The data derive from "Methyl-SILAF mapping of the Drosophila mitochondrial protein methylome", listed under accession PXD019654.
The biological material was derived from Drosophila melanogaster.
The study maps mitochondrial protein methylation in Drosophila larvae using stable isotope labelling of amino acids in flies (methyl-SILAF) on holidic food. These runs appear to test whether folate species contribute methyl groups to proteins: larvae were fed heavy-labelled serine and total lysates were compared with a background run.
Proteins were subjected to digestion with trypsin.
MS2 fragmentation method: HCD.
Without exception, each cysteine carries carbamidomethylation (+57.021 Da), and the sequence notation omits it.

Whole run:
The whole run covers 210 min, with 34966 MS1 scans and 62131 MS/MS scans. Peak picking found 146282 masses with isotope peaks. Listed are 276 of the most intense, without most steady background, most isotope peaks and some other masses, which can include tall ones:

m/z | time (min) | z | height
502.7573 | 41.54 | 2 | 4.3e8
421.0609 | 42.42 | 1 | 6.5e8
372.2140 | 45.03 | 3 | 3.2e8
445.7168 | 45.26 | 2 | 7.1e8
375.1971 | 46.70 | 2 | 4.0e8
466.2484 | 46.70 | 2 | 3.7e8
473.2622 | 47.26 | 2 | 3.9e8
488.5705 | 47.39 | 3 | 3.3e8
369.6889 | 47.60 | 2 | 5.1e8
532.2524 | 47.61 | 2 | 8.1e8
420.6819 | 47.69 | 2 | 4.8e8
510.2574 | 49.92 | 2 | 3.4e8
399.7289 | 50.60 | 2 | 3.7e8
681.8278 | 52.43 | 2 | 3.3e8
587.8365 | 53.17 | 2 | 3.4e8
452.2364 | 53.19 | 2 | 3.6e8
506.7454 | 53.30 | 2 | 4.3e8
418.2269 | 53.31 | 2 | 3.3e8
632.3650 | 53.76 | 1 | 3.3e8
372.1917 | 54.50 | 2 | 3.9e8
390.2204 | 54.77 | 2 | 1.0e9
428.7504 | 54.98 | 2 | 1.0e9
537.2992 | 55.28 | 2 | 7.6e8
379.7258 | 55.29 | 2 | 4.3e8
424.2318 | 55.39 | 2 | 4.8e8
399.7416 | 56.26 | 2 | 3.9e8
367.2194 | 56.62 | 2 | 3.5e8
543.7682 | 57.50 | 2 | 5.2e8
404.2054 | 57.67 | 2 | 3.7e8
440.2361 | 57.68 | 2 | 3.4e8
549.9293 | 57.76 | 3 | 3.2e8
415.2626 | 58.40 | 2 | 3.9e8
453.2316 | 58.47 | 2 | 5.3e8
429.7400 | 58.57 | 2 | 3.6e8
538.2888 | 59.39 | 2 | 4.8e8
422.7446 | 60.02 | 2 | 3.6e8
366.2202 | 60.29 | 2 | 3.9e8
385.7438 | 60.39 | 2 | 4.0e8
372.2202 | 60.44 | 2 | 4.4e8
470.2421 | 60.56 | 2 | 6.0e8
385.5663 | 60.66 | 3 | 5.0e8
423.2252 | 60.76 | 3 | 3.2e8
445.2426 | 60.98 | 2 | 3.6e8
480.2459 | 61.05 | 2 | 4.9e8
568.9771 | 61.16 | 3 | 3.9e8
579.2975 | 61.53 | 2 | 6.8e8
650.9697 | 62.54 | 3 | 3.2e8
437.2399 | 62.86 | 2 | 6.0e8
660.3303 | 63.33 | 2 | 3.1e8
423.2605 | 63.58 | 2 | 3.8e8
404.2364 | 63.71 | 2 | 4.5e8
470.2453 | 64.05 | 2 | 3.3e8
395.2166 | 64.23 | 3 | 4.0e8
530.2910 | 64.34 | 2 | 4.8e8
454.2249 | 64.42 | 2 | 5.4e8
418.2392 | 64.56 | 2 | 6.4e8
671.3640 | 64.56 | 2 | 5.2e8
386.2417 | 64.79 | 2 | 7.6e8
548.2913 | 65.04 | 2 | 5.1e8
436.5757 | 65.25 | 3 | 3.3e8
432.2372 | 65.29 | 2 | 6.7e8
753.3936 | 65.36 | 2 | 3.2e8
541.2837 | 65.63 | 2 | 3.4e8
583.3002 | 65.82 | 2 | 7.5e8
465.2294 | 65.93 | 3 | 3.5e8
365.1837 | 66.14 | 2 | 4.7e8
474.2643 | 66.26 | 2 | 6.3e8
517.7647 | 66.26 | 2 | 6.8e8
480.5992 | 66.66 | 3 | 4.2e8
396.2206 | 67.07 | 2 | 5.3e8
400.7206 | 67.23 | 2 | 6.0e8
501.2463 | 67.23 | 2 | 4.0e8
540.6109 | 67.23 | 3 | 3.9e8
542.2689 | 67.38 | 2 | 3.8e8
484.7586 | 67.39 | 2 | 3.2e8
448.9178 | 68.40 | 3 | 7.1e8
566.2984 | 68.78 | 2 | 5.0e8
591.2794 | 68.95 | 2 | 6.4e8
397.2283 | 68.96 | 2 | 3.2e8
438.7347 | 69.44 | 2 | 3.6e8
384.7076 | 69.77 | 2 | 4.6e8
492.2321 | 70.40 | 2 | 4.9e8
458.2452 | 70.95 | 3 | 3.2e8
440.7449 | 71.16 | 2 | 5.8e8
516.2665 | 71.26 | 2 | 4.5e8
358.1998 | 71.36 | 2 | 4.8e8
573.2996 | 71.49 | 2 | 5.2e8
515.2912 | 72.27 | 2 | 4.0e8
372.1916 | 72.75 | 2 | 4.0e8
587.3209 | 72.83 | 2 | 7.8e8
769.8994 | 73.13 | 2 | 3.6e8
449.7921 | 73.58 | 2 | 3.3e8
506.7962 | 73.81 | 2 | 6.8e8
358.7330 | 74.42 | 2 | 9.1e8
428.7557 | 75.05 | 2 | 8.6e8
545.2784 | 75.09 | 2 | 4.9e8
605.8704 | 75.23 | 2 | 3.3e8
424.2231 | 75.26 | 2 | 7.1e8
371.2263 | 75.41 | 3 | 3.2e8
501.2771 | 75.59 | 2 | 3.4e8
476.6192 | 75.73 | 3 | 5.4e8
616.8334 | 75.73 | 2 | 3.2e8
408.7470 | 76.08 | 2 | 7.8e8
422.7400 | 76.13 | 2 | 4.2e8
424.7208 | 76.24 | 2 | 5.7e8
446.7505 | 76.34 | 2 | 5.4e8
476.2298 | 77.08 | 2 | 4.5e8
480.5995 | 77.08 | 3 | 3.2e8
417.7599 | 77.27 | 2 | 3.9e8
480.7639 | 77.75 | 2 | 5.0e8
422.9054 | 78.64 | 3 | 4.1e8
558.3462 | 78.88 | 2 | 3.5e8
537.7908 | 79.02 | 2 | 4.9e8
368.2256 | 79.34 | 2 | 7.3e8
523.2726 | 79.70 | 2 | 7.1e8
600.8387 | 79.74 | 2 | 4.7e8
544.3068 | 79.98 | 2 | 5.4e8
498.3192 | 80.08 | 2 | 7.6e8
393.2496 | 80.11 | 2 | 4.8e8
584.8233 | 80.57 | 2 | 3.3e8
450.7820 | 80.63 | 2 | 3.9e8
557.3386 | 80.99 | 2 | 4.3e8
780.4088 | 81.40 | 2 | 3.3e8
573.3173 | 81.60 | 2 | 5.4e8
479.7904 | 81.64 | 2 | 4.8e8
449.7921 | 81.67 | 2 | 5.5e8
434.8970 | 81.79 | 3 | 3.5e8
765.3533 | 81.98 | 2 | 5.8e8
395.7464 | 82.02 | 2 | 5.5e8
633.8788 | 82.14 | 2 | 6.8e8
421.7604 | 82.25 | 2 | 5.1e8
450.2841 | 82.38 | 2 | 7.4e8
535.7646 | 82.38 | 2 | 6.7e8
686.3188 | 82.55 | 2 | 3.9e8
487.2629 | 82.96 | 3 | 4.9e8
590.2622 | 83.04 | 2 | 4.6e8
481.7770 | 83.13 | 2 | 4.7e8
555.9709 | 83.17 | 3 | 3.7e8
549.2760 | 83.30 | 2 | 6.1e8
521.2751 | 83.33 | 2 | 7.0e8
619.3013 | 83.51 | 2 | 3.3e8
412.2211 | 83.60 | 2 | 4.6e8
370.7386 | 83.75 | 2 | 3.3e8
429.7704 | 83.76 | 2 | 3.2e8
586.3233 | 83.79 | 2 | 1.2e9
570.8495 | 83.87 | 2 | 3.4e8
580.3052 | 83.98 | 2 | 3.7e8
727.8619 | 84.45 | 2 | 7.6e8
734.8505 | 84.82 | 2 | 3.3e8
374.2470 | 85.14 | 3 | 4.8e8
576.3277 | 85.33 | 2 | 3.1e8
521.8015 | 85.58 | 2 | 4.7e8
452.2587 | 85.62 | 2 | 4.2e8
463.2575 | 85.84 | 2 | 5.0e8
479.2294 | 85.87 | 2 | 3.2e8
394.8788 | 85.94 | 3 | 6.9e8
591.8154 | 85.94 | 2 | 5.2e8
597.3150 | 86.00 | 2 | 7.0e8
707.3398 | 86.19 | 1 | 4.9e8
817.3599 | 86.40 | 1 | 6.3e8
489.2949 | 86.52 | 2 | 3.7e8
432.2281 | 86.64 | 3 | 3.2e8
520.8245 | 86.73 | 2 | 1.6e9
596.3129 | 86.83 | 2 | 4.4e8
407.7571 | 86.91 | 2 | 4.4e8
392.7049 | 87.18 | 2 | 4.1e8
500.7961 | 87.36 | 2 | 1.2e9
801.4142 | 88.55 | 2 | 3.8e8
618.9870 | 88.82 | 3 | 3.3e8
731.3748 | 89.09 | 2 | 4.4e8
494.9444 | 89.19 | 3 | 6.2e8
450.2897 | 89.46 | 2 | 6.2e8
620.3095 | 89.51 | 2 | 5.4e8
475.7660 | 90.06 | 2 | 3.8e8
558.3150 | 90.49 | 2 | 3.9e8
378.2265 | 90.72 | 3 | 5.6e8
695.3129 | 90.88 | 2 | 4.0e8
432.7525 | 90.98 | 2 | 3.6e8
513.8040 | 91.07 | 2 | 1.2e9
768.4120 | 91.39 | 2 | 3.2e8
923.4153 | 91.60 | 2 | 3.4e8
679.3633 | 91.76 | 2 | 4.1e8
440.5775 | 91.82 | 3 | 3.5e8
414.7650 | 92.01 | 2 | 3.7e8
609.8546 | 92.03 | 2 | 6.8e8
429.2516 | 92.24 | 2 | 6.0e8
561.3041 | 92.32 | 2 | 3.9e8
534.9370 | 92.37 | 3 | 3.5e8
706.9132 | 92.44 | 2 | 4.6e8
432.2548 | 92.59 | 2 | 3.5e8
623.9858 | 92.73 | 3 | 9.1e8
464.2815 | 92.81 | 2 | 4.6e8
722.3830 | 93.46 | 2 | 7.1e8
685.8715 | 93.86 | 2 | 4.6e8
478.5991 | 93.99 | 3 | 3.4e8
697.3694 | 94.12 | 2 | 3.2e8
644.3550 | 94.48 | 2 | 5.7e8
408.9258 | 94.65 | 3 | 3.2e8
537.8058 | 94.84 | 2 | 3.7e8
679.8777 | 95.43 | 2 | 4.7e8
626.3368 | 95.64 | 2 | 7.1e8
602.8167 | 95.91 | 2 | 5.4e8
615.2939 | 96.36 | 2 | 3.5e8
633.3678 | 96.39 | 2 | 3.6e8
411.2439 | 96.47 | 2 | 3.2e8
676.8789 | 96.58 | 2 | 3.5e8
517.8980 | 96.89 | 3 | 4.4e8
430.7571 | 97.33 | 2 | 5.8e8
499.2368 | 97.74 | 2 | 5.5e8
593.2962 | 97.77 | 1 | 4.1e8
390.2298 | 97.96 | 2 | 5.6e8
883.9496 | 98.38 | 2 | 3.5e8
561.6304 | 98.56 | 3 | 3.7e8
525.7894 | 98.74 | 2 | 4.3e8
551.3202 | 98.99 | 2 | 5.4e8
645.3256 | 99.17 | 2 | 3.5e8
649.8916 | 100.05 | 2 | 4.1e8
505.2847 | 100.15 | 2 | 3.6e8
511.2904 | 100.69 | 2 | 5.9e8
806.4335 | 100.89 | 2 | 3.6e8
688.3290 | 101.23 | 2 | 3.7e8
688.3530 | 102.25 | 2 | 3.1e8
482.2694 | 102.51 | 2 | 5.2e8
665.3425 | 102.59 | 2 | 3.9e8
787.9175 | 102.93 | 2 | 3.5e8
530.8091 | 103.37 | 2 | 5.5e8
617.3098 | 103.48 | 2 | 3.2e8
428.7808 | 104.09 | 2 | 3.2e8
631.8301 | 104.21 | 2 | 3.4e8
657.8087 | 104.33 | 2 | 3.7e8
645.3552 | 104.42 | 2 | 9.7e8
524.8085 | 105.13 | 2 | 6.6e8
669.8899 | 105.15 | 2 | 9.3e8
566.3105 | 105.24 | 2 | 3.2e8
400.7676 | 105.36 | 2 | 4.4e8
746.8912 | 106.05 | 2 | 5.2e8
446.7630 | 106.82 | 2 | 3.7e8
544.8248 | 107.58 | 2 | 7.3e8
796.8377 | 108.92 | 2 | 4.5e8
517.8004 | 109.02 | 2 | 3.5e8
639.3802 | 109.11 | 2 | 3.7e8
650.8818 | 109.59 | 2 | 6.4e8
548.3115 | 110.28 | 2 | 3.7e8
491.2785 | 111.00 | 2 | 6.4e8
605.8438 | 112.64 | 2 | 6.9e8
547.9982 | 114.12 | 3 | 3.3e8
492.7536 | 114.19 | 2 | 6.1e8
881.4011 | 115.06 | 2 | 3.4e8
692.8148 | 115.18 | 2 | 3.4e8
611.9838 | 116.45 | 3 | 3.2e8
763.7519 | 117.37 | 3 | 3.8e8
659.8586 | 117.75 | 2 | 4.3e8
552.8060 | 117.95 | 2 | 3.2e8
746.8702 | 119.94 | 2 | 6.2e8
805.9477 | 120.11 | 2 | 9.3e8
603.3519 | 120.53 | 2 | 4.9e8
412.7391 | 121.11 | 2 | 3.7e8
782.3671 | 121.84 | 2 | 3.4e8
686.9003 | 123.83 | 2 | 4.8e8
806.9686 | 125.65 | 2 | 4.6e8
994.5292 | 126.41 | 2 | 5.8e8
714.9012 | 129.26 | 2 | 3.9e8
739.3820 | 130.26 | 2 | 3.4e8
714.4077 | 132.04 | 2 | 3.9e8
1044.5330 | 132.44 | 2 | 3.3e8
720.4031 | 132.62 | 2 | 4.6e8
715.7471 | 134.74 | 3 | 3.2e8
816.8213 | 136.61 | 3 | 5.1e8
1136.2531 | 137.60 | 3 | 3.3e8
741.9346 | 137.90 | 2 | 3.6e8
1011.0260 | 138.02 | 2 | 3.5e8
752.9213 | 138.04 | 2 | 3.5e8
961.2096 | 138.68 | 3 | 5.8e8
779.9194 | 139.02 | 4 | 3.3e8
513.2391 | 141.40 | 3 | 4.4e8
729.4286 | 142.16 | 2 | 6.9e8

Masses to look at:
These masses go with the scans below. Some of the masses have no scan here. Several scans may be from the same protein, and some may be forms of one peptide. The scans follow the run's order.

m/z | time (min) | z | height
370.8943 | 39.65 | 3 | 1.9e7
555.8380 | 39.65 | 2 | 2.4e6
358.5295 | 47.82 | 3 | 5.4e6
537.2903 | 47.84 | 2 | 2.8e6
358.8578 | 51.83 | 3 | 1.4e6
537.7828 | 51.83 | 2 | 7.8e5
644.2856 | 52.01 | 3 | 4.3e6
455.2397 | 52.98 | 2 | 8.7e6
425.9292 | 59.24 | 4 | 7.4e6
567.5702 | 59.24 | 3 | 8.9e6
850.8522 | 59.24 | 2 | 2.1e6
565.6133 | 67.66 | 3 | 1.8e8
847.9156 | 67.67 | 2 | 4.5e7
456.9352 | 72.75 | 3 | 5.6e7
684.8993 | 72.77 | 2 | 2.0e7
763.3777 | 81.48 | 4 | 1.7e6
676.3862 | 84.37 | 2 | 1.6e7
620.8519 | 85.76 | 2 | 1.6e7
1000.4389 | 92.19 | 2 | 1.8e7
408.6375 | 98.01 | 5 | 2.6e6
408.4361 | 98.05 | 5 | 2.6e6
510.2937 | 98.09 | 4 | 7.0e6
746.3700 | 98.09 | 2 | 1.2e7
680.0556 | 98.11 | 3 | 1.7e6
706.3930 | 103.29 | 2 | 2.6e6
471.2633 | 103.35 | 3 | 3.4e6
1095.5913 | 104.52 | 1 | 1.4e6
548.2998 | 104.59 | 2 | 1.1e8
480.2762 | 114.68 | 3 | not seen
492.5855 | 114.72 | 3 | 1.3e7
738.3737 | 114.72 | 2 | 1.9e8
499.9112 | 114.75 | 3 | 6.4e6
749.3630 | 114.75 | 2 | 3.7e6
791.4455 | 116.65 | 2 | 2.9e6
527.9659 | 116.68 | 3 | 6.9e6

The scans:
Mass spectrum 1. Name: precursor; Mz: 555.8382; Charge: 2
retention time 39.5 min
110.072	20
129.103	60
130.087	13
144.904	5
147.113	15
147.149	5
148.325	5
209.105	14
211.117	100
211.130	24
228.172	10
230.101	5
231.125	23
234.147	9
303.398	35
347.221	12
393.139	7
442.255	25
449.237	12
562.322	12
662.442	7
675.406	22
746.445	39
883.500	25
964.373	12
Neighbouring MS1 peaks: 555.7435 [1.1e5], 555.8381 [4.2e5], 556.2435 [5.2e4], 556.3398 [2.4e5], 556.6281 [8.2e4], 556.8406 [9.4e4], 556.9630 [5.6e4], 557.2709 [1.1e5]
Fragment annotation:
129.103: y(1)-H2O+
746.445: y(7)+
883.500: y(8)+
442.255: y(8)++
675.406: y(6)+
110.072: imm H
147.113: y(1)+
209.105: HA internal
130.087: y(1)-NH3+
449.237: y(4)+
347.221: b(3)-H2O+
562.322: y(5)+
228.172: b(2)+
234.147: y(2)+
662.442: b(6)+
Sequence: VKHALISQSK, probability 0.99

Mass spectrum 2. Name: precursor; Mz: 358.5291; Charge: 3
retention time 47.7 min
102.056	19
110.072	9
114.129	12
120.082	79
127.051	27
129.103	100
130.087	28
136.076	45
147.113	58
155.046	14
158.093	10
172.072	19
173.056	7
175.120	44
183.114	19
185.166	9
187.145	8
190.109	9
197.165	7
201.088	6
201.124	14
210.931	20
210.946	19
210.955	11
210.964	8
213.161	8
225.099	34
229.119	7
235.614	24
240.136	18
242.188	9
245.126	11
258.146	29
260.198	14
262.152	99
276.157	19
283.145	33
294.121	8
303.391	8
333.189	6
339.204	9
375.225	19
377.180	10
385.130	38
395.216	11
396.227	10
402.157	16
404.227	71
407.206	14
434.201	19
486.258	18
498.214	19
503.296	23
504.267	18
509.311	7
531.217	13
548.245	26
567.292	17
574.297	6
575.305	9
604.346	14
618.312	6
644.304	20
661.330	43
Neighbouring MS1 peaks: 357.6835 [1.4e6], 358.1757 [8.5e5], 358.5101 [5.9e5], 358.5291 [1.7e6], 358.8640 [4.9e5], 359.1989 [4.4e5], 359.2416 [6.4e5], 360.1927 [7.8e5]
Fragment annotation:
262.152: y(2)+
175.120: y(1)+
661.330: y(6)+
548.245: y(5)+
644.304: y(6)-NH3+
434.201: y(4)+
172.072: b(2)+
155.046: b(2)-NH3+
531.217: y(5)-NH3+
395.216: y(7)++
245.126: y(2)-NH3+
377.180: y(3)+
396.227: b(4)-NH3+
158.093: y(1)-NH3+
509.311: b(5)-NH3+
Sequence: GNLKLNGDSR, probability 0.99
Further peaks fit a co-eluting peptide: SHCIAEVEK, 3+, precursor 358.18. Ions: y(1)+ 147.113, b(2)+ 225.099, y(2)+ 276.157, y(3)+ 375.225, b(3)+ 385.130, b(4)+ 498.214, y(4)+ 504.267, y(5)+ 575.305

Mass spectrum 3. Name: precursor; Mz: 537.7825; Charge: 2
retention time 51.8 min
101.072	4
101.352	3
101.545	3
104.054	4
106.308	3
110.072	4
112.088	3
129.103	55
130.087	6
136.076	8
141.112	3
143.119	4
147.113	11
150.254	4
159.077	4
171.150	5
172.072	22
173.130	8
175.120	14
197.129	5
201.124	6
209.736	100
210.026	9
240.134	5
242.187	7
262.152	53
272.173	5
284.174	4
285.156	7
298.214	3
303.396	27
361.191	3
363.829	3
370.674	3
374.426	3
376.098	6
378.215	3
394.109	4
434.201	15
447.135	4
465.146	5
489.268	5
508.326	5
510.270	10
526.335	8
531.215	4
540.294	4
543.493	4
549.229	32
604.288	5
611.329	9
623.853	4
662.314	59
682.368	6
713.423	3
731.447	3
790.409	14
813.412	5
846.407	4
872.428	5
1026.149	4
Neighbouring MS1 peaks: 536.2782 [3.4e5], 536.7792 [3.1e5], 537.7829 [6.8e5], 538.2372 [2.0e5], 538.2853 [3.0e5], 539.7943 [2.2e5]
Against scan 2, the neutral mass is about 0.98 Da heavier. The peaks in common include that scan's b(2)+, y(1)+, y(2)+ and y(4)+. Moved by the same mass: scan 2's y(5)+ to 549.229, y(6)+ to 662.314.
Fragment annotation:
662.314: y(6)+
262.152: y(2)+
549.229: y(5)+
172.072: b(2)+
434.201: y(4)+
175.120: y(1)+
790.409: y(7)+
526.335: b(5)+
285.156: b(3)+
813.412: b(8)+
508.326: b(5)-H2O+
531.215: y(5)-H2O+
112.088: imm R-NH3
Sequence: GNLKLN(+0.98)GDSR, probability 0.99

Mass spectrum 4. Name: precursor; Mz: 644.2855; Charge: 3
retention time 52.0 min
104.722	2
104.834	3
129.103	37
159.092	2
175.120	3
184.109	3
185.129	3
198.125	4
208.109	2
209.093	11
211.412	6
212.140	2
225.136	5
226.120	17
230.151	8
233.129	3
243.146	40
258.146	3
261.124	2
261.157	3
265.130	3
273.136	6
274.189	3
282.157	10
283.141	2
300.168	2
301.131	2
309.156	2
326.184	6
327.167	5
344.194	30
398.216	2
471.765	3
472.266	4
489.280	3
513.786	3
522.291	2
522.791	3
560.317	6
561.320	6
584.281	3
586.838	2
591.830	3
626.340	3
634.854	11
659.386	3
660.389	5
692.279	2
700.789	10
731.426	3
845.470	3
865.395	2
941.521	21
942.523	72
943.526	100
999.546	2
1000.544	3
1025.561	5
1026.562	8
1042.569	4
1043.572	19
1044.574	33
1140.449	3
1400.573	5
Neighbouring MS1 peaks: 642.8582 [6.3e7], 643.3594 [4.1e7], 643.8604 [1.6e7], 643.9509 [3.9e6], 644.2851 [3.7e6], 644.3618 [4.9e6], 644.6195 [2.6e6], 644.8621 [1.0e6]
Fragment annotation:
243.146: y(2)-H2O+
129.103: y(1)-H2O+
344.194: b(3)+
700.789: y(12)++
230.151: b(2)+
326.184: b(3)-H2O+
327.167: b(3)-NH3+
1400.573: y(12)+
1140.449: y(10)+
584.281: y(5)+
261.157: y(2)+
159.092: imm W
692.279: y(12)-NH3++
212.140: b(2)-H2O+
865.395: y(8)+
398.216: y(3)+
Sequence: TKNWPYCDGSHGEHNK picked at isotope +1, probability 0.90

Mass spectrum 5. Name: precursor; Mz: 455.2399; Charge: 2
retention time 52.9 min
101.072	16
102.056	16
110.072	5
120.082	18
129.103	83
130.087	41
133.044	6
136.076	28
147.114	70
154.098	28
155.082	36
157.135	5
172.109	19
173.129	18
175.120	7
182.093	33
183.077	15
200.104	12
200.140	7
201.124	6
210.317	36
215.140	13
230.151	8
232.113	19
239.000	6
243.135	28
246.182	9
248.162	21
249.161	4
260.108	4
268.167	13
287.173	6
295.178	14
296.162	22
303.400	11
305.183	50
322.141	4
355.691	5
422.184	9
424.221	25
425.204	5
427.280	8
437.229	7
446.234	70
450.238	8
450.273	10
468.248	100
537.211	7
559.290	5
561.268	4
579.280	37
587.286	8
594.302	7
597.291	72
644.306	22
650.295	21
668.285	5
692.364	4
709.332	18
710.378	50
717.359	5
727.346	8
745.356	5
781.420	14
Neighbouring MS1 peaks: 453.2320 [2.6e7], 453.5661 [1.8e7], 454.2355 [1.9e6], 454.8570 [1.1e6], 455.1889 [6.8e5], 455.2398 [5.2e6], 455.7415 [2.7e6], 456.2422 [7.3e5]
Fragment annotation:
468.248: y(4)+
129.103: y(1)-H2O+
597.291: y(5)+
446.234: precursor-H2O++
147.114: y(1)+
305.183: y(3)+
710.378: y(6)+
130.087: y(1)-NH3+
579.280: y(5)-H2O+
182.093: b(2)-H2O+
136.076: imm Y
243.135: LE internal
424.221: b(4)-H2O+
296.162: b(3)-NH3+
644.306: b(6)-H2O+
248.162: y(2)+
172.109: a(2)+
102.056: imm E
101.072: a(1)+
183.077: b(2)-NH3+
295.178: b(3)-H2O+
781.420: y(7)+
215.140: LE-CO internal
200.104: b(2)+
587.286: b(5)-H2O+
230.151: y(2)-H2O+
450.238: y(4)-H2O+
287.173: y(3)-H2O+
745.356: b(7)-H2O+
425.204: b(4)-NH3+
355.691: y(6)++
692.364: y(6)-H2O+
322.141: YGT internal
Sequence: QALEYGTK, probability 0.99

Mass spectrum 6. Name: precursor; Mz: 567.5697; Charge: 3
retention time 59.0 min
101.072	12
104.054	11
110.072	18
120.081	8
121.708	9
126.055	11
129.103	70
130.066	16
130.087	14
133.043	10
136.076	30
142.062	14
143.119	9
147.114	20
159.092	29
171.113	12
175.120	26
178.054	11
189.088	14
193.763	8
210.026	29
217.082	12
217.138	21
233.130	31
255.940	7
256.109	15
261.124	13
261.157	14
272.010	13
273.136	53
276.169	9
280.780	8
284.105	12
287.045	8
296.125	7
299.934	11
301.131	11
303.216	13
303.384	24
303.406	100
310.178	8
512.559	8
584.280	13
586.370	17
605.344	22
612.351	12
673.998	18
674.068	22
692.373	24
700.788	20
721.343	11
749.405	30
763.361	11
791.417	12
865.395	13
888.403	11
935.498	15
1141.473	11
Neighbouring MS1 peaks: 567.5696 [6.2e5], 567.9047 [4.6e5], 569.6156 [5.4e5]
Fragment annotation:
129.103: y(1)-H2O+
273.136: a(2)+
136.076: imm Y
159.092: imm W
700.788: y(12)++
147.114: y(1)+
110.072: imm H
261.157: y(2)+
130.087: y(1)-NH3+
865.395: y(8)+
584.280: y(5)+
284.105: b(2)-NH3+
301.131: b(2)+
721.343: y(6)+
133.043: imm C(cam)
Sequence: NWPYCDGSHGEHNK, probability 0.90

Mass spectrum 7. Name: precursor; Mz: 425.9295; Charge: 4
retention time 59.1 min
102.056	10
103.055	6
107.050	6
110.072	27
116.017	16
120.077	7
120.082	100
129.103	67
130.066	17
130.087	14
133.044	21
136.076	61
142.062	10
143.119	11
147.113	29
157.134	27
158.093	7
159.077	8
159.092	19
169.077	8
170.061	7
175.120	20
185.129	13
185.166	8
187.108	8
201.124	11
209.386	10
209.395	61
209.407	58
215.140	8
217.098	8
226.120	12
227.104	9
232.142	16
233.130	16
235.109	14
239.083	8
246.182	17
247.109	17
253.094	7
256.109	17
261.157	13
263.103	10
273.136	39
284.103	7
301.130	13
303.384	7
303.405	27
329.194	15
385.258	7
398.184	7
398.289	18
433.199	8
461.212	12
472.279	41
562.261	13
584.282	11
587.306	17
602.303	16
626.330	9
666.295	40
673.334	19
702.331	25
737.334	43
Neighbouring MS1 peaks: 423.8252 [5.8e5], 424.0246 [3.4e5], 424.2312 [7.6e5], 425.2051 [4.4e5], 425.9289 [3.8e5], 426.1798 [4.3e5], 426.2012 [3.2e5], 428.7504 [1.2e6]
Same neutral mass as scan 6, in a different charge state and at about the same time. Recurring here: that scan's b(2)+, y(1)+, y(2)+ and y(5)+.
Fragment annotation:
129.103: y(1)-H2O+
136.076: imm Y
273.136: a(2)+
147.113: y(1)+
110.072: imm H
133.044: imm C(cam)
159.092: imm W
130.087: y(1)-NH3+
301.130: b(2)+
261.157: y(2)+
584.282: y(5)+
102.056: imm E
433.199: y(8)++
398.184: b(3)+
284.103: b(2)-NH3+
Sequence: NWPYCDGSHGEHNK, probability 0.90

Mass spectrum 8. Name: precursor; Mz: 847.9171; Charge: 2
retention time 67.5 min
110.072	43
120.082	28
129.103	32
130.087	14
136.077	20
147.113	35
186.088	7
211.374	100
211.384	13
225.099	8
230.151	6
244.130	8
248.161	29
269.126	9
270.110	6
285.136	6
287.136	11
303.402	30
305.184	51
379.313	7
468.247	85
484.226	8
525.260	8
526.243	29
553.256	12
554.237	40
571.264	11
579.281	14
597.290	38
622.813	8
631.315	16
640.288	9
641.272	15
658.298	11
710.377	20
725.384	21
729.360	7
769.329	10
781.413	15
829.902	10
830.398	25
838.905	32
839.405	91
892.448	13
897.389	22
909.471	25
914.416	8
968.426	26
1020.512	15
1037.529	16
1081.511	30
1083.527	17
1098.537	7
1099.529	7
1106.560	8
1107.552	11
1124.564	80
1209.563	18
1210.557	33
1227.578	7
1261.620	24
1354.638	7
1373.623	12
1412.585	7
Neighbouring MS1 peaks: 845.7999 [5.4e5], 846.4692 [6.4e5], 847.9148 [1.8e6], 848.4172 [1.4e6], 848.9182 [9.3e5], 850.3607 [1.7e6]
Against scan 5, the neutral mass is about 785.35 Da heavier. Recurring here: scan 5's y(1)+, y(2)+, y(3)+, y(4)+, y(5)+, y(6)+ and y(7)+.
Fragment annotation:
839.405: precursor-NH3++
468.247: y(4)+
1124.564: y(10)+
305.184: y(3)+
110.072: imm H
554.237: b(5)-NH3+
597.290: y(5)+
147.113: y(1)+
1210.557: b(11)-NH3+
838.905: precursor-H2O++
129.103: y(1)-H2O+
1081.511: b(10)-NH3+
248.161: y(2)+
120.082: imm F
968.426: b(9)-NH3+
909.471: y(8)+
1261.620: y(11)+
897.389: b(8)-NH3+
710.377: y(6)+
136.077: imm Y
1209.563: b(11)-H2O+
1037.529: y(9)+
631.315: y(11)++
641.272: b(6)-NH3+
781.413: y(7)+
1020.512: y(9)-NH3+
579.281: y(5)-H2O+
130.087: y(1)-NH3+
892.448: y(8)-NH3+
553.256: b(5)-H2O+
1373.623: b(12)-NH3+
658.298: b(6)+
571.264: b(5)+
287.136: b(3)+
769.329: b(7)-NH3+
269.126: b(3)-H2O+
640.288: b(6)-H2O+
1106.560: y(10)-H2O+
914.416: b(8)+
484.226: b(9)-H2O++
225.099: HS internal
1098.537: b(10)+
186.088: b(2)+
1227.578: b(11)+
270.110: b(3)-NH3+
230.151: y(2)-H2O+
285.136: FH internal
Sequence: QGTFHSQQALEYGTK, probability 0.99

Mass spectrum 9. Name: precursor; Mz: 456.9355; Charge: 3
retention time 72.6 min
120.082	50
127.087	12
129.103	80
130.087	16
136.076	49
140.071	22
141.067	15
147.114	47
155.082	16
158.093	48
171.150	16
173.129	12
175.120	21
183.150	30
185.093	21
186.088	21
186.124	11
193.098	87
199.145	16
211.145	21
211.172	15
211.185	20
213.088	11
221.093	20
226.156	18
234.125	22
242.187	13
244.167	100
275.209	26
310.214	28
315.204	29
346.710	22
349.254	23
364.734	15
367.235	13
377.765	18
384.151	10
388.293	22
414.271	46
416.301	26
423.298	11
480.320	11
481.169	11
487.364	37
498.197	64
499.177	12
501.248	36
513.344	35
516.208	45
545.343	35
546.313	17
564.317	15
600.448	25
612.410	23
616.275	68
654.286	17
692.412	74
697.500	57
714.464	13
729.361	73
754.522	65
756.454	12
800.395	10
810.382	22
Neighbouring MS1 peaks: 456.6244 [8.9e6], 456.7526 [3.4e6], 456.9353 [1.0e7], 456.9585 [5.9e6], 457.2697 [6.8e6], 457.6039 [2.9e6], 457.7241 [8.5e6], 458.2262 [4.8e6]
Fragment annotation:
129.103: y(1)-H2O+
754.522: y(7)+
498.197: b(5)-H2O+
697.500: y(6)+
147.114: y(1)+
516.208: b(5)+
487.364: y(4)+
310.214: PIV internal
275.209: y(2)+
600.448: y(5)+
349.254: y(6)++
388.293: y(3)+
377.765: y(7)++
654.286: b(7)-H2O+
130.087: y(1)-NH3+
367.235: VGPI internal
499.177: b(5)-NH3+
423.298: PIVI internal
213.088: b(2)-NH3+
384.151: b(4)-H2O+
Sequence: QTGDNVGPIVIKK, probability 0.99
Further peaks fit a co-eluting peptide: NFRKPLVVVAPK, 3+, precursor 456.62. Ions: y(2)+ 244.167, y(3)+ 315.204, y(4)+ 414.271, y(5)+ 513.344, b(4)+ 546.313, y(6)+ 612.410, b(6)+ 756.454

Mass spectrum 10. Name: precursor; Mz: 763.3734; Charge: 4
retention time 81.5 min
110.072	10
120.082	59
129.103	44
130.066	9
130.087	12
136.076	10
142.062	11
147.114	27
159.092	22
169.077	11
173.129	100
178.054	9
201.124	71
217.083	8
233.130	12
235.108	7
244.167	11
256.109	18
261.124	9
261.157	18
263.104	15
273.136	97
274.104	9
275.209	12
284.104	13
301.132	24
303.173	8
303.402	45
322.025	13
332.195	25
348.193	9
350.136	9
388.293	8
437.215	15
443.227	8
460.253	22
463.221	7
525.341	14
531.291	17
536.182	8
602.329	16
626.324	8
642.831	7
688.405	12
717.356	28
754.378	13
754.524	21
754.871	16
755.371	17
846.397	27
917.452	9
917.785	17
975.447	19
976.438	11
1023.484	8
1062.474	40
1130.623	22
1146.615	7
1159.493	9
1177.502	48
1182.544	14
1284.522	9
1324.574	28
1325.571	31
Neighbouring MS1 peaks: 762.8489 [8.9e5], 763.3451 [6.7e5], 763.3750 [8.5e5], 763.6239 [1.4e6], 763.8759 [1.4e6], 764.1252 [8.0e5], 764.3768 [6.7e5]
Compared with scan 9, the neutral mass is about 1681.68 Da heavier. Recurring here: that scan's y(1)+, y(2)+, y(3)+ and y(7)+.
Fragment annotation:
273.136: a(2)+
1177.502: b(21)++
129.103: y(1)-H2O+
147.114: y(1)+
301.132: b(2)+
159.092: imm W
754.524: y(7)+
917.785: y(25)+++ iso1
284.104: b(2)-NH3+
130.087: y(1)-NH3+
275.209: y(2)+
110.072: imm H
136.076: imm Y
917.452: y(25)+++
274.104: TGD internal
536.182: PYCD internal
388.293: y(3)+
Sequence: NWPYCDGSHGEHNKQTGDNVGPIVIKK, probability 0.60
Further peaks fit a co-eluting peptide: SLFDSEEDAAQANK, 2+, precursor 762.85. Ions: b(2)+ 201.124, y(2)+ 261.157, y(3)+ 332.195, b(3)+ 348.193, y(4)+ 460.253, b(4)+ 463.221, y(5)+ 531.291, y(6)+ 602.329, y(7)+ 717.356, y(8)+ 846.397, y(9)+ 975.447, y(10)+ 1062.474, y(12)+ 1324.574

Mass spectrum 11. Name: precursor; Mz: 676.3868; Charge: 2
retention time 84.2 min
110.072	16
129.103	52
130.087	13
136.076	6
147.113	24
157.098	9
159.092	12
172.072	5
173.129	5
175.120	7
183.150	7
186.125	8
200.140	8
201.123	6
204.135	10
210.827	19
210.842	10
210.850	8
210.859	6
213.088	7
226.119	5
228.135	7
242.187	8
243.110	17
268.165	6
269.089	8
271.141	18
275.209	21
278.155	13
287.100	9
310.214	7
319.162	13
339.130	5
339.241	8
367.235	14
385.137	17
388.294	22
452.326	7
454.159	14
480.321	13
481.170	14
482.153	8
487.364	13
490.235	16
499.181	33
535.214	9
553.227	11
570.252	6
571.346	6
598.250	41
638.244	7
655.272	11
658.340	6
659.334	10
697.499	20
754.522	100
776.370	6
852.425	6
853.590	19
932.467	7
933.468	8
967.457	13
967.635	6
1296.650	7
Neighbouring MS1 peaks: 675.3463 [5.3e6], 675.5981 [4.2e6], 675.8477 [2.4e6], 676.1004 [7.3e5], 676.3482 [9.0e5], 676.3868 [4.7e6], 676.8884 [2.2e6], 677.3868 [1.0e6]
Compared with scan 9, this peptide measures about 17.03 Da lighter. The peaks in common include that scan's y(1)+, y(2)+, y(3)+, y(4)+, y(6)+ and y(7)+. Shifted by that mass: that scan's b(5)+ to 499.181.
Fragment annotation:
754.522: y(7)+
129.103: y(1)-H2O+
598.250: b(6)+
499.181: b(5)+
147.113: y(1)+
388.294: y(3)+
275.209: y(2)+
697.499: y(6)+
853.590: y(8)+
271.141: NVG internal
385.137: b(4)+
367.235: VGPI internal
481.170: b(5)-H2O+
130.087: y(1)-NH3+
487.364: y(4)+
655.272: b(7)+
287.100: GDN internal
157.098: VG internal
242.187: IK internal
482.153: b(5)-NH3+
310.214: PIV internal
213.088: b(2)+
638.244: b(7)-NH3+
570.252: a(6)+
967.635: y(9)+
268.165: GPI internal
Sequence: (-17.03)-QTGDNVGPIVIKK, probability 0.99

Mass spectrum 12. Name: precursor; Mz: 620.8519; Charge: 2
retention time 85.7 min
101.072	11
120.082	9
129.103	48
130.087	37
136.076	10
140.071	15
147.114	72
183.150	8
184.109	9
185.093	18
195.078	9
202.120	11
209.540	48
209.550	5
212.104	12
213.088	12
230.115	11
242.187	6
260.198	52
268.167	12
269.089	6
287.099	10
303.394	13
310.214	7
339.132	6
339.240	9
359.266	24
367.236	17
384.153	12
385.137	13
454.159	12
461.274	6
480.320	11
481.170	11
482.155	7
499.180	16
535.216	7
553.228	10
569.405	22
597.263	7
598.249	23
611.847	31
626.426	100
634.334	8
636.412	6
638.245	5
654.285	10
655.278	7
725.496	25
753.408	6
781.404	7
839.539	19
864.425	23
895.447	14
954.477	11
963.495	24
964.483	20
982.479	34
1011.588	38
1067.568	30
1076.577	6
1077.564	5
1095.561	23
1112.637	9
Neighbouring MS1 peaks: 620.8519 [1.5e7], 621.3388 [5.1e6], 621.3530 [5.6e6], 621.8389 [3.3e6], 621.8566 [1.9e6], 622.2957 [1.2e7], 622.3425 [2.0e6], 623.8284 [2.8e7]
Against scan 9, the neutral mass is about 128.10 Da lighter. Recurring here: that scan's y(1)+. Moved by the same mass: scan 9's y(3)+ to 260.198 (y(2)+ here), y(4)+ to 359.266 (y(3)+ here), y(6)+ to 569.405 (y(5)+ here), y(7)+ to 626.426 (y(6)+ here).
Fragment annotation:
626.426: y(6)+
147.114: y(1)+
260.198: y(2)+
129.103: y(1)-H2O+
1011.588: y(10)+
130.087: y(1)-NH3+
611.847: precursor-H2O++
725.496: y(7)+
963.495: b(10)-H2O+
359.266: y(3)+
598.249: b(6)-NH3+
864.425: b(9)-H2O+
569.405: y(5)+
964.483: b(10)-NH3+
839.539: y(8)+
367.236: VGPI internal
499.180: b(5)-NH3+
385.137: b(4)-NH3+
213.088: b(2)-NH3+
268.167: GPI internal
212.104: b(2)-H2O+
384.153: b(4)-H2O+
101.072: a(1)+
230.115: b(2)+
202.120: a(2)+
654.285: b(7)-H2O+
287.099: GDN internal
1112.637: y(11)+
597.263: b(6)-H2O+
310.214: PIV internal
655.278: b(7)-NH3+
242.187: y(2)-H2O+
1076.577: b(11)-H2O+
1077.564: b(11)-NH3+
Sequence: QTGDNVGPIVIK, probability 0.99

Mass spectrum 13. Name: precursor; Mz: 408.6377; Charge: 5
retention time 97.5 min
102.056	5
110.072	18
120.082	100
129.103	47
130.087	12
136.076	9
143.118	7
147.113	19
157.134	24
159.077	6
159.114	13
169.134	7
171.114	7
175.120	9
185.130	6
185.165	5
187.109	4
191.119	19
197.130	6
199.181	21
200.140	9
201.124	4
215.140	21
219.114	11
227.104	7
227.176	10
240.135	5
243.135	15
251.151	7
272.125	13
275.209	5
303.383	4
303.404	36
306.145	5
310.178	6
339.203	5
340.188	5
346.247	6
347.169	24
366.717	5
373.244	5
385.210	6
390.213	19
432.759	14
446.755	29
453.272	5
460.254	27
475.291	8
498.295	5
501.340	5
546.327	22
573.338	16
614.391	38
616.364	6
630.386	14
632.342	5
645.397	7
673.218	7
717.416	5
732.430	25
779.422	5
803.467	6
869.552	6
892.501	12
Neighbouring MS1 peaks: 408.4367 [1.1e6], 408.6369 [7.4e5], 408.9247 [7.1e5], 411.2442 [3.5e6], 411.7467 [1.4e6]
Fragment annotation:
120.082: imm F
129.103: y(1)-H2O+
446.755: b(9)++
732.430: y(7)+
546.327: y(5)+
147.113: y(1)+
390.213: b(8)++
110.072: imm H
272.125: AEA internal
130.087: y(1)-NH3+
892.501: b(9)+
475.291: y(4)+
645.397: y(6)+
803.467: y(8)+
346.247: y(3)+
306.145: FAS internal
779.422: b(8)+
102.056: imm E
275.209: y(2)+
366.717: y(7)++
Sequence: KGGTQHLGLPVFASVAEAKK picked at isotope +1, probability 0.99

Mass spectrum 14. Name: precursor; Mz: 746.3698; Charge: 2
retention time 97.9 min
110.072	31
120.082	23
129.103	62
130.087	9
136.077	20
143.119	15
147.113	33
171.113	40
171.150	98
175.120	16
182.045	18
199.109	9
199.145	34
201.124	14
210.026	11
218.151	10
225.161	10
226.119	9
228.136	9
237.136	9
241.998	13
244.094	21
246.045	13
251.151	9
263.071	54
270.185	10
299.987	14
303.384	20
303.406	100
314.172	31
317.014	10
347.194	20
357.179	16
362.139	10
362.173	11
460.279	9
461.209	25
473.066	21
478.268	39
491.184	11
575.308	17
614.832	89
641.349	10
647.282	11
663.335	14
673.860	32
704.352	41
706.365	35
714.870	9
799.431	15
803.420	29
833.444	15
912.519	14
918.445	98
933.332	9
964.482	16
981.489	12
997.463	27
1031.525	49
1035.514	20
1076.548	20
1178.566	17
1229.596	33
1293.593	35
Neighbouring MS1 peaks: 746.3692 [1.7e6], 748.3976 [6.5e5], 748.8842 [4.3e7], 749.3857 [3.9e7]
Fragment annotation:
918.445: y(8)+
171.150: a(2)+
129.103: y(1)-H2O+
1031.525: y(9)+
704.352: y(6)+
1293.593: y(11)+
199.145: b(2)+
147.113: y(1)+
1229.596: y(11)-CH4SO+
314.172: b(3)+
803.420: y(7)+
461.209: b(4)+
347.194: y(3)+
575.308: y(5)+
1178.566: y(10)+
491.184: DM(+15.99)ID internal
362.139: VDM(+15.99) internal
130.087: y(1)-NH3+
460.279: y(4)+
Sequence: VVDM(+15.99)IDVEDIAEK, probability 0.98

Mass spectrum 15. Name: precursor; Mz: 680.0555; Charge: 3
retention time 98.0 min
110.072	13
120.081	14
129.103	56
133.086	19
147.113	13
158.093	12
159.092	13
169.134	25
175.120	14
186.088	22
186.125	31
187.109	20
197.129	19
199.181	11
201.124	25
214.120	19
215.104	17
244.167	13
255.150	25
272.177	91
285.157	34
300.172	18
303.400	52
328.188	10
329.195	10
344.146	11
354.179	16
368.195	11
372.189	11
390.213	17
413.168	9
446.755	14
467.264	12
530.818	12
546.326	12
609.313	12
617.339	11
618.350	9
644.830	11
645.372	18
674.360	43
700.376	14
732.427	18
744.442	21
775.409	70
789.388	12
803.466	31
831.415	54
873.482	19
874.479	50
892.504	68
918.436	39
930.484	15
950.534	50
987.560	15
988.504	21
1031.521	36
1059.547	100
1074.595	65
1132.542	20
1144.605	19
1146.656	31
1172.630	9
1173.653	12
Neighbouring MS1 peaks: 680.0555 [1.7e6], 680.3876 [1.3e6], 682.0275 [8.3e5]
Fragment annotation:
892.504: b(9)+
129.103: y(1)-H2O+
950.534: y(9)+
1146.656: y(11)+
186.125: b(2)+
803.466: y(8)+
732.427: y(7)+
390.213: b(8)++
446.755: b(9)++
120.081: imm F
147.113: y(1)+
110.072: imm H
609.313: b(6)+
546.326: y(5)+
618.350: b(12)++
Sequence: KGGTQHLGLPVFASVAEAKK, probability 0.90

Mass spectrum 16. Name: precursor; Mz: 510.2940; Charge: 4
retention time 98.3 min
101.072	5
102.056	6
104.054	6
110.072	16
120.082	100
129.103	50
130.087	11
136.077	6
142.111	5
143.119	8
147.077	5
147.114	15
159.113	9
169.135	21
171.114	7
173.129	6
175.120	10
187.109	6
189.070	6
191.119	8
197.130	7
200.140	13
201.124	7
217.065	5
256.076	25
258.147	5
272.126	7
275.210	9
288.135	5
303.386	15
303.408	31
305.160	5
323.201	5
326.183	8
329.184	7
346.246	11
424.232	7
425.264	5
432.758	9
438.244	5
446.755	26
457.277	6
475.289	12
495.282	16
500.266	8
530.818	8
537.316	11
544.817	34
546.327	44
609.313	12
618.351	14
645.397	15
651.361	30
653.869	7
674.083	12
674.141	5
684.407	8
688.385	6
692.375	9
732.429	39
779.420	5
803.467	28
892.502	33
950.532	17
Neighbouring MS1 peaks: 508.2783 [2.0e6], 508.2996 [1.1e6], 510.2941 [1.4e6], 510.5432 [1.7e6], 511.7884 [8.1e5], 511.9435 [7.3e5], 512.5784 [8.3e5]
Same neutral mass as scan 15, at another charge and at about the same time. Shared peaks include that scan's b(9)+, b(9)++, b(12)++, y(1)+, y(5)+, y(7)+, y(8)+ and y(9)+.
Fragment annotation:
120.082: imm F
129.103: y(1)-H2O+
546.327: y(5)+
732.429: y(7)+
544.817: b(11)++
892.502: b(9)+
803.467: y(8)+
446.755: b(9)++
169.135: PV-CO internal
950.532: y(9)+
495.282: b(10)++
110.072: imm H
645.397: y(6)+
147.114: y(1)+
618.351: b(12)++
200.140: AK internal
609.313: b(6)+
475.289: y(4)+
346.246: y(3)+
130.087: y(1)-NH3+
159.113: SV-CO internal
275.210: y(2)+
326.183: b(4)-H2O+
143.119: LG-CO internal
272.126: AEA internal
197.130: PV internal
329.184: EAK internal
653.869: b(13)++
171.114: LG internal
187.109: SV internal
457.277: y(4)-H2O+
688.385: b(14)-H2O++
102.056: imm E
101.072: imm Q
779.420: b(8)+
323.201: y(6)++
438.244: b(9)-NH3++
258.147: ASV internal
305.160: b(6)++
Sequence: KGGTQHLGLPVFASVAEAKK, probability 0.99

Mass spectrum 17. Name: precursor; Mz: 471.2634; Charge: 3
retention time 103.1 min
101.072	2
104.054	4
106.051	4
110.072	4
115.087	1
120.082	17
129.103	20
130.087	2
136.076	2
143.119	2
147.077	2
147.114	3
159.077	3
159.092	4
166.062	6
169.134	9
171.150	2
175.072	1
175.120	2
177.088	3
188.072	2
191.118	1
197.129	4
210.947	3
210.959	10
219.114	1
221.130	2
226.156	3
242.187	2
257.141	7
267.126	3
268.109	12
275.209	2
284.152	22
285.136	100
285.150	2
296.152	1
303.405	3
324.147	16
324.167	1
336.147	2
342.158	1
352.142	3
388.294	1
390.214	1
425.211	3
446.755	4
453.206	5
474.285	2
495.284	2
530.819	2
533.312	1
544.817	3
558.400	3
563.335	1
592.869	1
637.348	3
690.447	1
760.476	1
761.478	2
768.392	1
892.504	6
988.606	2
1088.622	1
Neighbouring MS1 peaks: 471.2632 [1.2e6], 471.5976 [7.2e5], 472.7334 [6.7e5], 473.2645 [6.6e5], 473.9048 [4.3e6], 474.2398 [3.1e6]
Relative to scan 15, the neutral mass is about 626.38 Da lighter. The peaks in common include that scan's b(8)++, b(9)+ and b(9)++. Shifted by that mass: that scan's y(7)+ to 106.051 (y(1)+ here), y(8)+ to 177.088 (y(2)+ here).
Fragment annotation:
120.082: imm F
892.504: b(9)+
446.755: b(9)++
106.051: y(1)+
110.072: imm H
159.077: y(2)-H2O+
544.817: b(11)++
177.088: y(2)+
495.284: b(10)++
101.072: imm Q
1088.622: b(11)+
296.152: b(6)-H2O++
390.214: b(8)++
Sequence: KGGTQHLGLPVFAS, probability 0.90

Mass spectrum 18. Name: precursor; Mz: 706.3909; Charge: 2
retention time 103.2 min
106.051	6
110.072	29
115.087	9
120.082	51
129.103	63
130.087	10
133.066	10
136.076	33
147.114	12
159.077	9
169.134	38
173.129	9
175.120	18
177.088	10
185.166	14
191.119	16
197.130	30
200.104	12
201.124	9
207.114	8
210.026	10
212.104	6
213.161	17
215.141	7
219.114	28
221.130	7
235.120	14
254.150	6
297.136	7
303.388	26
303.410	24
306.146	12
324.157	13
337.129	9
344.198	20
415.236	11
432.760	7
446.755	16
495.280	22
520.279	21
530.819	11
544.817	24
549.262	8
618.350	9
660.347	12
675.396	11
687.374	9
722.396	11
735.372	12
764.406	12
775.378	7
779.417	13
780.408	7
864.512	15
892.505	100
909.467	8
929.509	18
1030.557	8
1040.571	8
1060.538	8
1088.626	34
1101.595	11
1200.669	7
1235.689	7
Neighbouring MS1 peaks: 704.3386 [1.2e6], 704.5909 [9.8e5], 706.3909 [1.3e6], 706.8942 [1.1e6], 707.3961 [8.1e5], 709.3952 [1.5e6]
The same neutral mass as scan 17, at another charge and at about the same time. Recurring here: that scan's b(9)+, b(9)++, b(10)++, b(11)+, b(11)++, y(1)+ and y(2)+.
Fragment annotation:
892.505: b(9)+
120.082: imm F
1088.626: b(11)+
110.072: imm H
544.817: b(11)++
495.280: b(10)++
520.279: y(5)+
344.198: b(4)+
446.755: b(9)++
864.512: a(9)+
324.157: y(3)+
779.417: b(8)+
306.146: y(3)-H2O+
722.396: b(7)+
415.236: PVFA internal
177.088: y(2)+
159.077: y(2)-H2O+
618.350: b(12)++
1235.689: b(12)+
106.051: y(1)+
Sequence: KGGTQHLGLPVFAS, probability 0.99

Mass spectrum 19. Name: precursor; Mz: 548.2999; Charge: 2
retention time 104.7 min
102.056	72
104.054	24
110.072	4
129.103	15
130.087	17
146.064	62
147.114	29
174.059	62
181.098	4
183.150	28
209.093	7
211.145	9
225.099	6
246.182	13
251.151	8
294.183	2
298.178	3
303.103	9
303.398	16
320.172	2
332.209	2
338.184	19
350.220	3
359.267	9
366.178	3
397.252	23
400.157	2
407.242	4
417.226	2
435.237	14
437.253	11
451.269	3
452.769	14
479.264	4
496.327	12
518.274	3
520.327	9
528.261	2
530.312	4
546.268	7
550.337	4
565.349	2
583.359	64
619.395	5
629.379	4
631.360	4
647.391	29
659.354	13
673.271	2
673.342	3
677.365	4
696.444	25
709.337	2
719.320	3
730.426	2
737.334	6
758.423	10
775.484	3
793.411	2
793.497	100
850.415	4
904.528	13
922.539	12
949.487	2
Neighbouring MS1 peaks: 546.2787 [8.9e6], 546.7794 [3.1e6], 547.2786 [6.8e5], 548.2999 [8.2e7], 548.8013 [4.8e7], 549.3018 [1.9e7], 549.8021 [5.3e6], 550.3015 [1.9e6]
Fragment annotation:
793.497: y(7)+
102.056: imm E
583.359: y(5)+
146.064: a(1)+
174.059: b(1)+
647.391: PISHLV internal
147.114: y(1)+
183.150: PI-CO internal
696.444: y(6)+
104.054: imm M
397.252: y(7)++
338.184: ISH internal
130.087: y(1)-NH3+
129.103: y(1)-H2O+
452.769: y(8)-H2O++
435.237: PISH internal
246.182: y(2)+
904.528: y(8)-H2O+
922.539: y(8)+
496.327: y(4)+
437.253: SHLV internal
303.103: b(2)+
359.267: y(3)+
211.145: PI internal
251.151: HL internal
225.099: SH internal
737.334: b(6)+
110.072: imm H
850.415: b(7)+
451.269: ISHL internal
298.178: PIS internal
350.220: HLV internal
775.484: y(7)-H2O+
719.320: b(6)-H2O+
400.157: b(3)+
565.349: y(5)-H2O+
320.172: ISH-H2O internal
709.337: a(6)+
949.487: b(8)+
Sequence: (+42.01)-MEPISHLVK, probability 0.99

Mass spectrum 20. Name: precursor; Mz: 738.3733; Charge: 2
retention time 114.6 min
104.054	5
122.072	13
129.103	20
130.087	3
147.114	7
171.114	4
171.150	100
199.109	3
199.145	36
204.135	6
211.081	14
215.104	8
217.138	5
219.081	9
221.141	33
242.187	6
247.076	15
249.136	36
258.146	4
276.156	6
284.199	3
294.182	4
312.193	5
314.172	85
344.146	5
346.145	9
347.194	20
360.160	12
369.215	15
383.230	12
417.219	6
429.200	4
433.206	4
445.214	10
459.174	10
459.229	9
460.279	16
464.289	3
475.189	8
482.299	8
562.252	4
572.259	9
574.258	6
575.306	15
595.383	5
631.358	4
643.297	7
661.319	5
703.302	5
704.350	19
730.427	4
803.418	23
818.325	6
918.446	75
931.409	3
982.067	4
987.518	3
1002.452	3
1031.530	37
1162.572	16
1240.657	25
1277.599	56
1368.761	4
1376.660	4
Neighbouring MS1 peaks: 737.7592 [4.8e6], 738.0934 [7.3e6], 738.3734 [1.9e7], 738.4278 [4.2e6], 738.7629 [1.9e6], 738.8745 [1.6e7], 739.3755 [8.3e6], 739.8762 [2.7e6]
Relative to scan 14, the neutral mass is about 15.99 Da lighter. The peaks in common include that scan's y(1)+, y(3)+, y(4)+, y(5)+, y(6)+, y(7)+, y(8)+ and y(9)+. Shifted by that mass: that scan's b(4)+ to 445.214, y(10)+ to 1162.572, y(11)+ to 1277.599.
Fragment annotation:
171.150: a(2)+
314.172: b(3)+
918.446: y(8)+
1277.599: y(11)+
1031.530: y(9)+
199.145: b(2)+
803.418: y(7)+
347.194: y(3)+
129.103: y(1)-H2O+
704.350: y(6)+
1162.572: y(10)+
460.279: y(4)+
575.306: y(5)+
247.076: DM internal
360.160: DMI internal
445.214: b(4)+
459.174: DVED internal
346.145: VDM internal
219.081: DM-CO internal
459.229: VDMI internal
475.189: DMID internal
215.104: VD internal
147.114: y(1)+
417.219: a(4)+
276.156: y(2)+
104.054: imm M
344.146: DVE internal
258.146: y(2)-H2O+
1376.660: y(12)+
429.200: EDIA internal
130.087: y(1)-NH3+
Sequence: VVDMIDVEDIAEK, probability 0.99

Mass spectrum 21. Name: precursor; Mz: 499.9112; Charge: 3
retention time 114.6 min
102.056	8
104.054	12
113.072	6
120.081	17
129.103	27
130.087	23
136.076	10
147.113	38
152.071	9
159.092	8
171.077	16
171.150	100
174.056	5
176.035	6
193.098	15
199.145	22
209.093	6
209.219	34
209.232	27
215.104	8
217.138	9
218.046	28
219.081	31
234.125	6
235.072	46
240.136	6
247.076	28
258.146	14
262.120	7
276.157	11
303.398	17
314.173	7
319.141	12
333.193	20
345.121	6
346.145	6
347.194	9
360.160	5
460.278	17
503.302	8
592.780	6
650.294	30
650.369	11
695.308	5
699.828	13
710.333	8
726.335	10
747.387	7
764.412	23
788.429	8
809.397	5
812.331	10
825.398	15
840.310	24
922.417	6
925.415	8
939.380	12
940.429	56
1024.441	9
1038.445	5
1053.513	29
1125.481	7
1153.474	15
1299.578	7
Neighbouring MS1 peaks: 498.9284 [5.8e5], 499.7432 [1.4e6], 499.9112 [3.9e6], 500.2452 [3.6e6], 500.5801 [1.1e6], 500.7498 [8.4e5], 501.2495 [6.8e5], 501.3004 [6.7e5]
Compared with scan 20, the neutral mass is about 21.98 Da heavier. Shared peaks include that scan's b(2)+, b(3)+, y(1)+, y(2)+, y(3)+ and y(4)+. Shifted by that mass: scan 20's y(8)+ to 940.429, y(9)+ to 1053.513, y(11)+ to 1299.578.
Fragment annotation:
171.150: a(2)+
940.429: y(8)+
147.113: y(1)+
650.294: y(11)++
1053.513: y(9)+
129.103: y(1)-H2O+
130.087: y(1)-NH3+
199.145: b(2)+
460.278: y(4)+
258.146: y(2)-H2O+
699.828: y(12)++
104.054: imm M
276.157: y(2)+
347.194: y(3)+
102.056: imm E
1299.578: y(11)+
314.173: b(3)+
922.417: y(8)-H2O+
346.145: VDM internal
592.780: y(10)++
360.160: DMI internal
695.308: b(6)+
1038.445: b(9)+
Sequence: VVDMIDVEDIAEK, carrying a sodium ion in place of a proton (+21.982 Da) at an undetermined site, probability 0.90

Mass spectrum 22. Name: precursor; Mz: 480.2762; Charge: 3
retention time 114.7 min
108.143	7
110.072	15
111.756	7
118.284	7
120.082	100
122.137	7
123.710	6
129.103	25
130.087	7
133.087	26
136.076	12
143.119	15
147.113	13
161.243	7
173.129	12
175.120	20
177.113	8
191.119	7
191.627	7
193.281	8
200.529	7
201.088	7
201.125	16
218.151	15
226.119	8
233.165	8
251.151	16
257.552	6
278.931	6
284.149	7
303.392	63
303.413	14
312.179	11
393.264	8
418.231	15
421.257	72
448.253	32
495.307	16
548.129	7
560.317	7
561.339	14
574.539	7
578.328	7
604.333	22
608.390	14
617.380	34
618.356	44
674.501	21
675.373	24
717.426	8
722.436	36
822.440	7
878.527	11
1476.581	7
Fragment annotation:
120.082: imm F
421.257: b(4)+
617.380: b(6)+
129.103: y(1)-H2O+
675.373: y(7)+
604.333: y(6)+
201.125: y(2)-NH3+
251.151: b(2)+
218.151: y(2)+
110.072: imm H
418.231: y(4)+
147.113: y(1)+
393.264: a(4)+
130.087: y(1)-NH3+
822.440: y(8)+
Sequence: HLGLPVFASVAEAK, probability 0.99

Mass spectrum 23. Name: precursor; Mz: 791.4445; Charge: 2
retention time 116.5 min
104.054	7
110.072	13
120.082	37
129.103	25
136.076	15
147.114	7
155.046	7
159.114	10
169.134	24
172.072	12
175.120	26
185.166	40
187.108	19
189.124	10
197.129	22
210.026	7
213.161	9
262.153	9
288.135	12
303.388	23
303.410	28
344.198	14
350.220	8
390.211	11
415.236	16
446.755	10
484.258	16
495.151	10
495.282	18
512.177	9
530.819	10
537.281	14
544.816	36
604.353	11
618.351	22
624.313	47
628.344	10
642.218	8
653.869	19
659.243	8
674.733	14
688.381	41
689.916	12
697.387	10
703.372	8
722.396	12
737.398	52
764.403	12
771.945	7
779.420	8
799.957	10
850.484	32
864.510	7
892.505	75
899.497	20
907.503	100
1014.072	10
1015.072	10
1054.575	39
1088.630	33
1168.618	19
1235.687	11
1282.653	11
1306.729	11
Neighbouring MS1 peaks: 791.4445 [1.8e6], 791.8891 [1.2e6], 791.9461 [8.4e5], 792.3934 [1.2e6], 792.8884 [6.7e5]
Compared with scan 17, the neutral mass is about 170.11 Da heavier. Recurring here: scan 17's b(8)++, b(9)+, b(9)++, b(10)++, b(11)+ and b(11)++.
Fragment annotation:
892.505: b(9)+
688.381: b(14)-H2O++
120.082: imm F
544.816: b(11)++
1088.630: b(11)+
618.351: b(12)++
653.869: b(13)++
495.282: b(10)++
415.236: PVFA internal
344.198: b(4)+
110.072: imm H
722.396: b(7)+
390.211: b(8)++
1235.687: b(12)+
1306.729: b(13)+
446.755: b(9)++
189.124: y(2)+
697.387: b(14)++
779.420: b(8)+
864.510: a(9)+
Sequence: KGGTQHLGLPVFASVA, probability 0.99

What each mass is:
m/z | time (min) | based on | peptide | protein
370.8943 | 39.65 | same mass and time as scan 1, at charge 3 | VKHALISQSK | Scsalpha1
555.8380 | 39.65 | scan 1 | VKHALISQSK | Scsalpha1
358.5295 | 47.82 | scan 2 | GNLKLNGDSR | Scsalpha1
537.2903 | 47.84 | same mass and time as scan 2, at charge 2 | GNLKLNGDSR | Scsalpha1
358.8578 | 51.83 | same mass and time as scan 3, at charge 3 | GNLKLN(+0.98)GDSR | Scsalpha1
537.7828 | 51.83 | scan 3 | GNLKLN(+0.98)GDSR | Scsalpha1
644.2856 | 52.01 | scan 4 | TKNWPYCDGSHGEHNK picked at isotope +1 | Cisd
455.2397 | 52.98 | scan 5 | QALEYGTK | Scsalpha1
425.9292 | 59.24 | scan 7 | NWPYCDGSHGEHNK | Cisd
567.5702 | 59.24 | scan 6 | NWPYCDGSHGEHNK | Cisd
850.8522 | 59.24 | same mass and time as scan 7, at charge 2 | NWPYCDGSHGEHNK | Cisd
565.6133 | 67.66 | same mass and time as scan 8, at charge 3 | QGTFHSQQALEYGTK | Scsalpha1
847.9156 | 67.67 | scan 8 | QGTFHSQQALEYGTK | Scsalpha1
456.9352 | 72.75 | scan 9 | QTGDNVGPIVIKK | Cisd
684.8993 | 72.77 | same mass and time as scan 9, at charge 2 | QTGDNVGPIVIKK | Cisd
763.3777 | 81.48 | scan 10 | NWPYCDGSHGEHNKQTGDNVGPIVIKK (uncertain) | Cisd, if the peptide is right
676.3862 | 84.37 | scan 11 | (-17.03)-QTGDNVGPIVIKK | Cisd
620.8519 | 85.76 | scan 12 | QTGDNVGPIVIK | Cisd
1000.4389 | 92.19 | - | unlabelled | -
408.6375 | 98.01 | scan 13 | KGGTQHLGLPVFASVAEAKK picked at isotope +1 | Scsalpha1
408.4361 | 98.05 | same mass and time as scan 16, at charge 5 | KGGTQHLGLPVFASVAEAKK | Scsalpha1
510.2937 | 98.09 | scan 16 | KGGTQHLGLPVFASVAEAKK | Scsalpha1
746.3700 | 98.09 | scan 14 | VVDM(+15.99)IDVEDIAEK | Cisd
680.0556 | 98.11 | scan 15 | KGGTQHLGLPVFASVAEAKK | Scsalpha1
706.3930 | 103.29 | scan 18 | KGGTQHLGLPVFAS | Scsalpha1
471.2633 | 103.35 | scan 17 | KGGTQHLGLPVFAS | Scsalpha1
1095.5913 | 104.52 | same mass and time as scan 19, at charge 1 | (+42.01)-MEPISHLVK | Cisd
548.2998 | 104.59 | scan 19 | (+42.01)-MEPISHLVK | Cisd
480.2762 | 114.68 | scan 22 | HLGLPVFASVAEAK | Scsalpha1
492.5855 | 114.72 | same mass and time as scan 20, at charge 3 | VVDMIDVEDIAEK | Cisd
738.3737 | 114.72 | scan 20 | VVDMIDVEDIAEK | Cisd
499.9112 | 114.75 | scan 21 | VVDMIDVEDIAEK + a sodium ion in place of a proton (+21.982 Da) (site open) | Cisd
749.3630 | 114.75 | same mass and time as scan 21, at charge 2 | VVDMIDVEDIAEK, carrying a sodium ion in place of a proton (+21.982 Da) at an undetermined site | Cisd
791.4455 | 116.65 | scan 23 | KGGTQHLGLPVFASVA | Scsalpha1
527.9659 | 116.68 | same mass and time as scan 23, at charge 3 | KGGTQHLGLPVFASVA | Scsalpha1

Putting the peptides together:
- Scans 1, 2, 3, 5, 8, 13, 15, 16, 17, 18, 22 and 23: 8 peptides of Succinate--CoA ligase [ADP/GDP-forming] subunit alpha, mitochondrial (Scsalpha1, Q94522). These scans cover residues 30-39, 49-63, 72-91 and 137-146 of its 328 residues.
- Scans 4, 6, 7, 9, 11, 12, 14, 19, 20 and 21: 6 peptides of CDGSH iron-sulfur domain protein (Cisd, Q9VAM6). These scans cover residues 1-9, 84-96 and 105-133 of its 133 residues. Scan 10 may belong here too.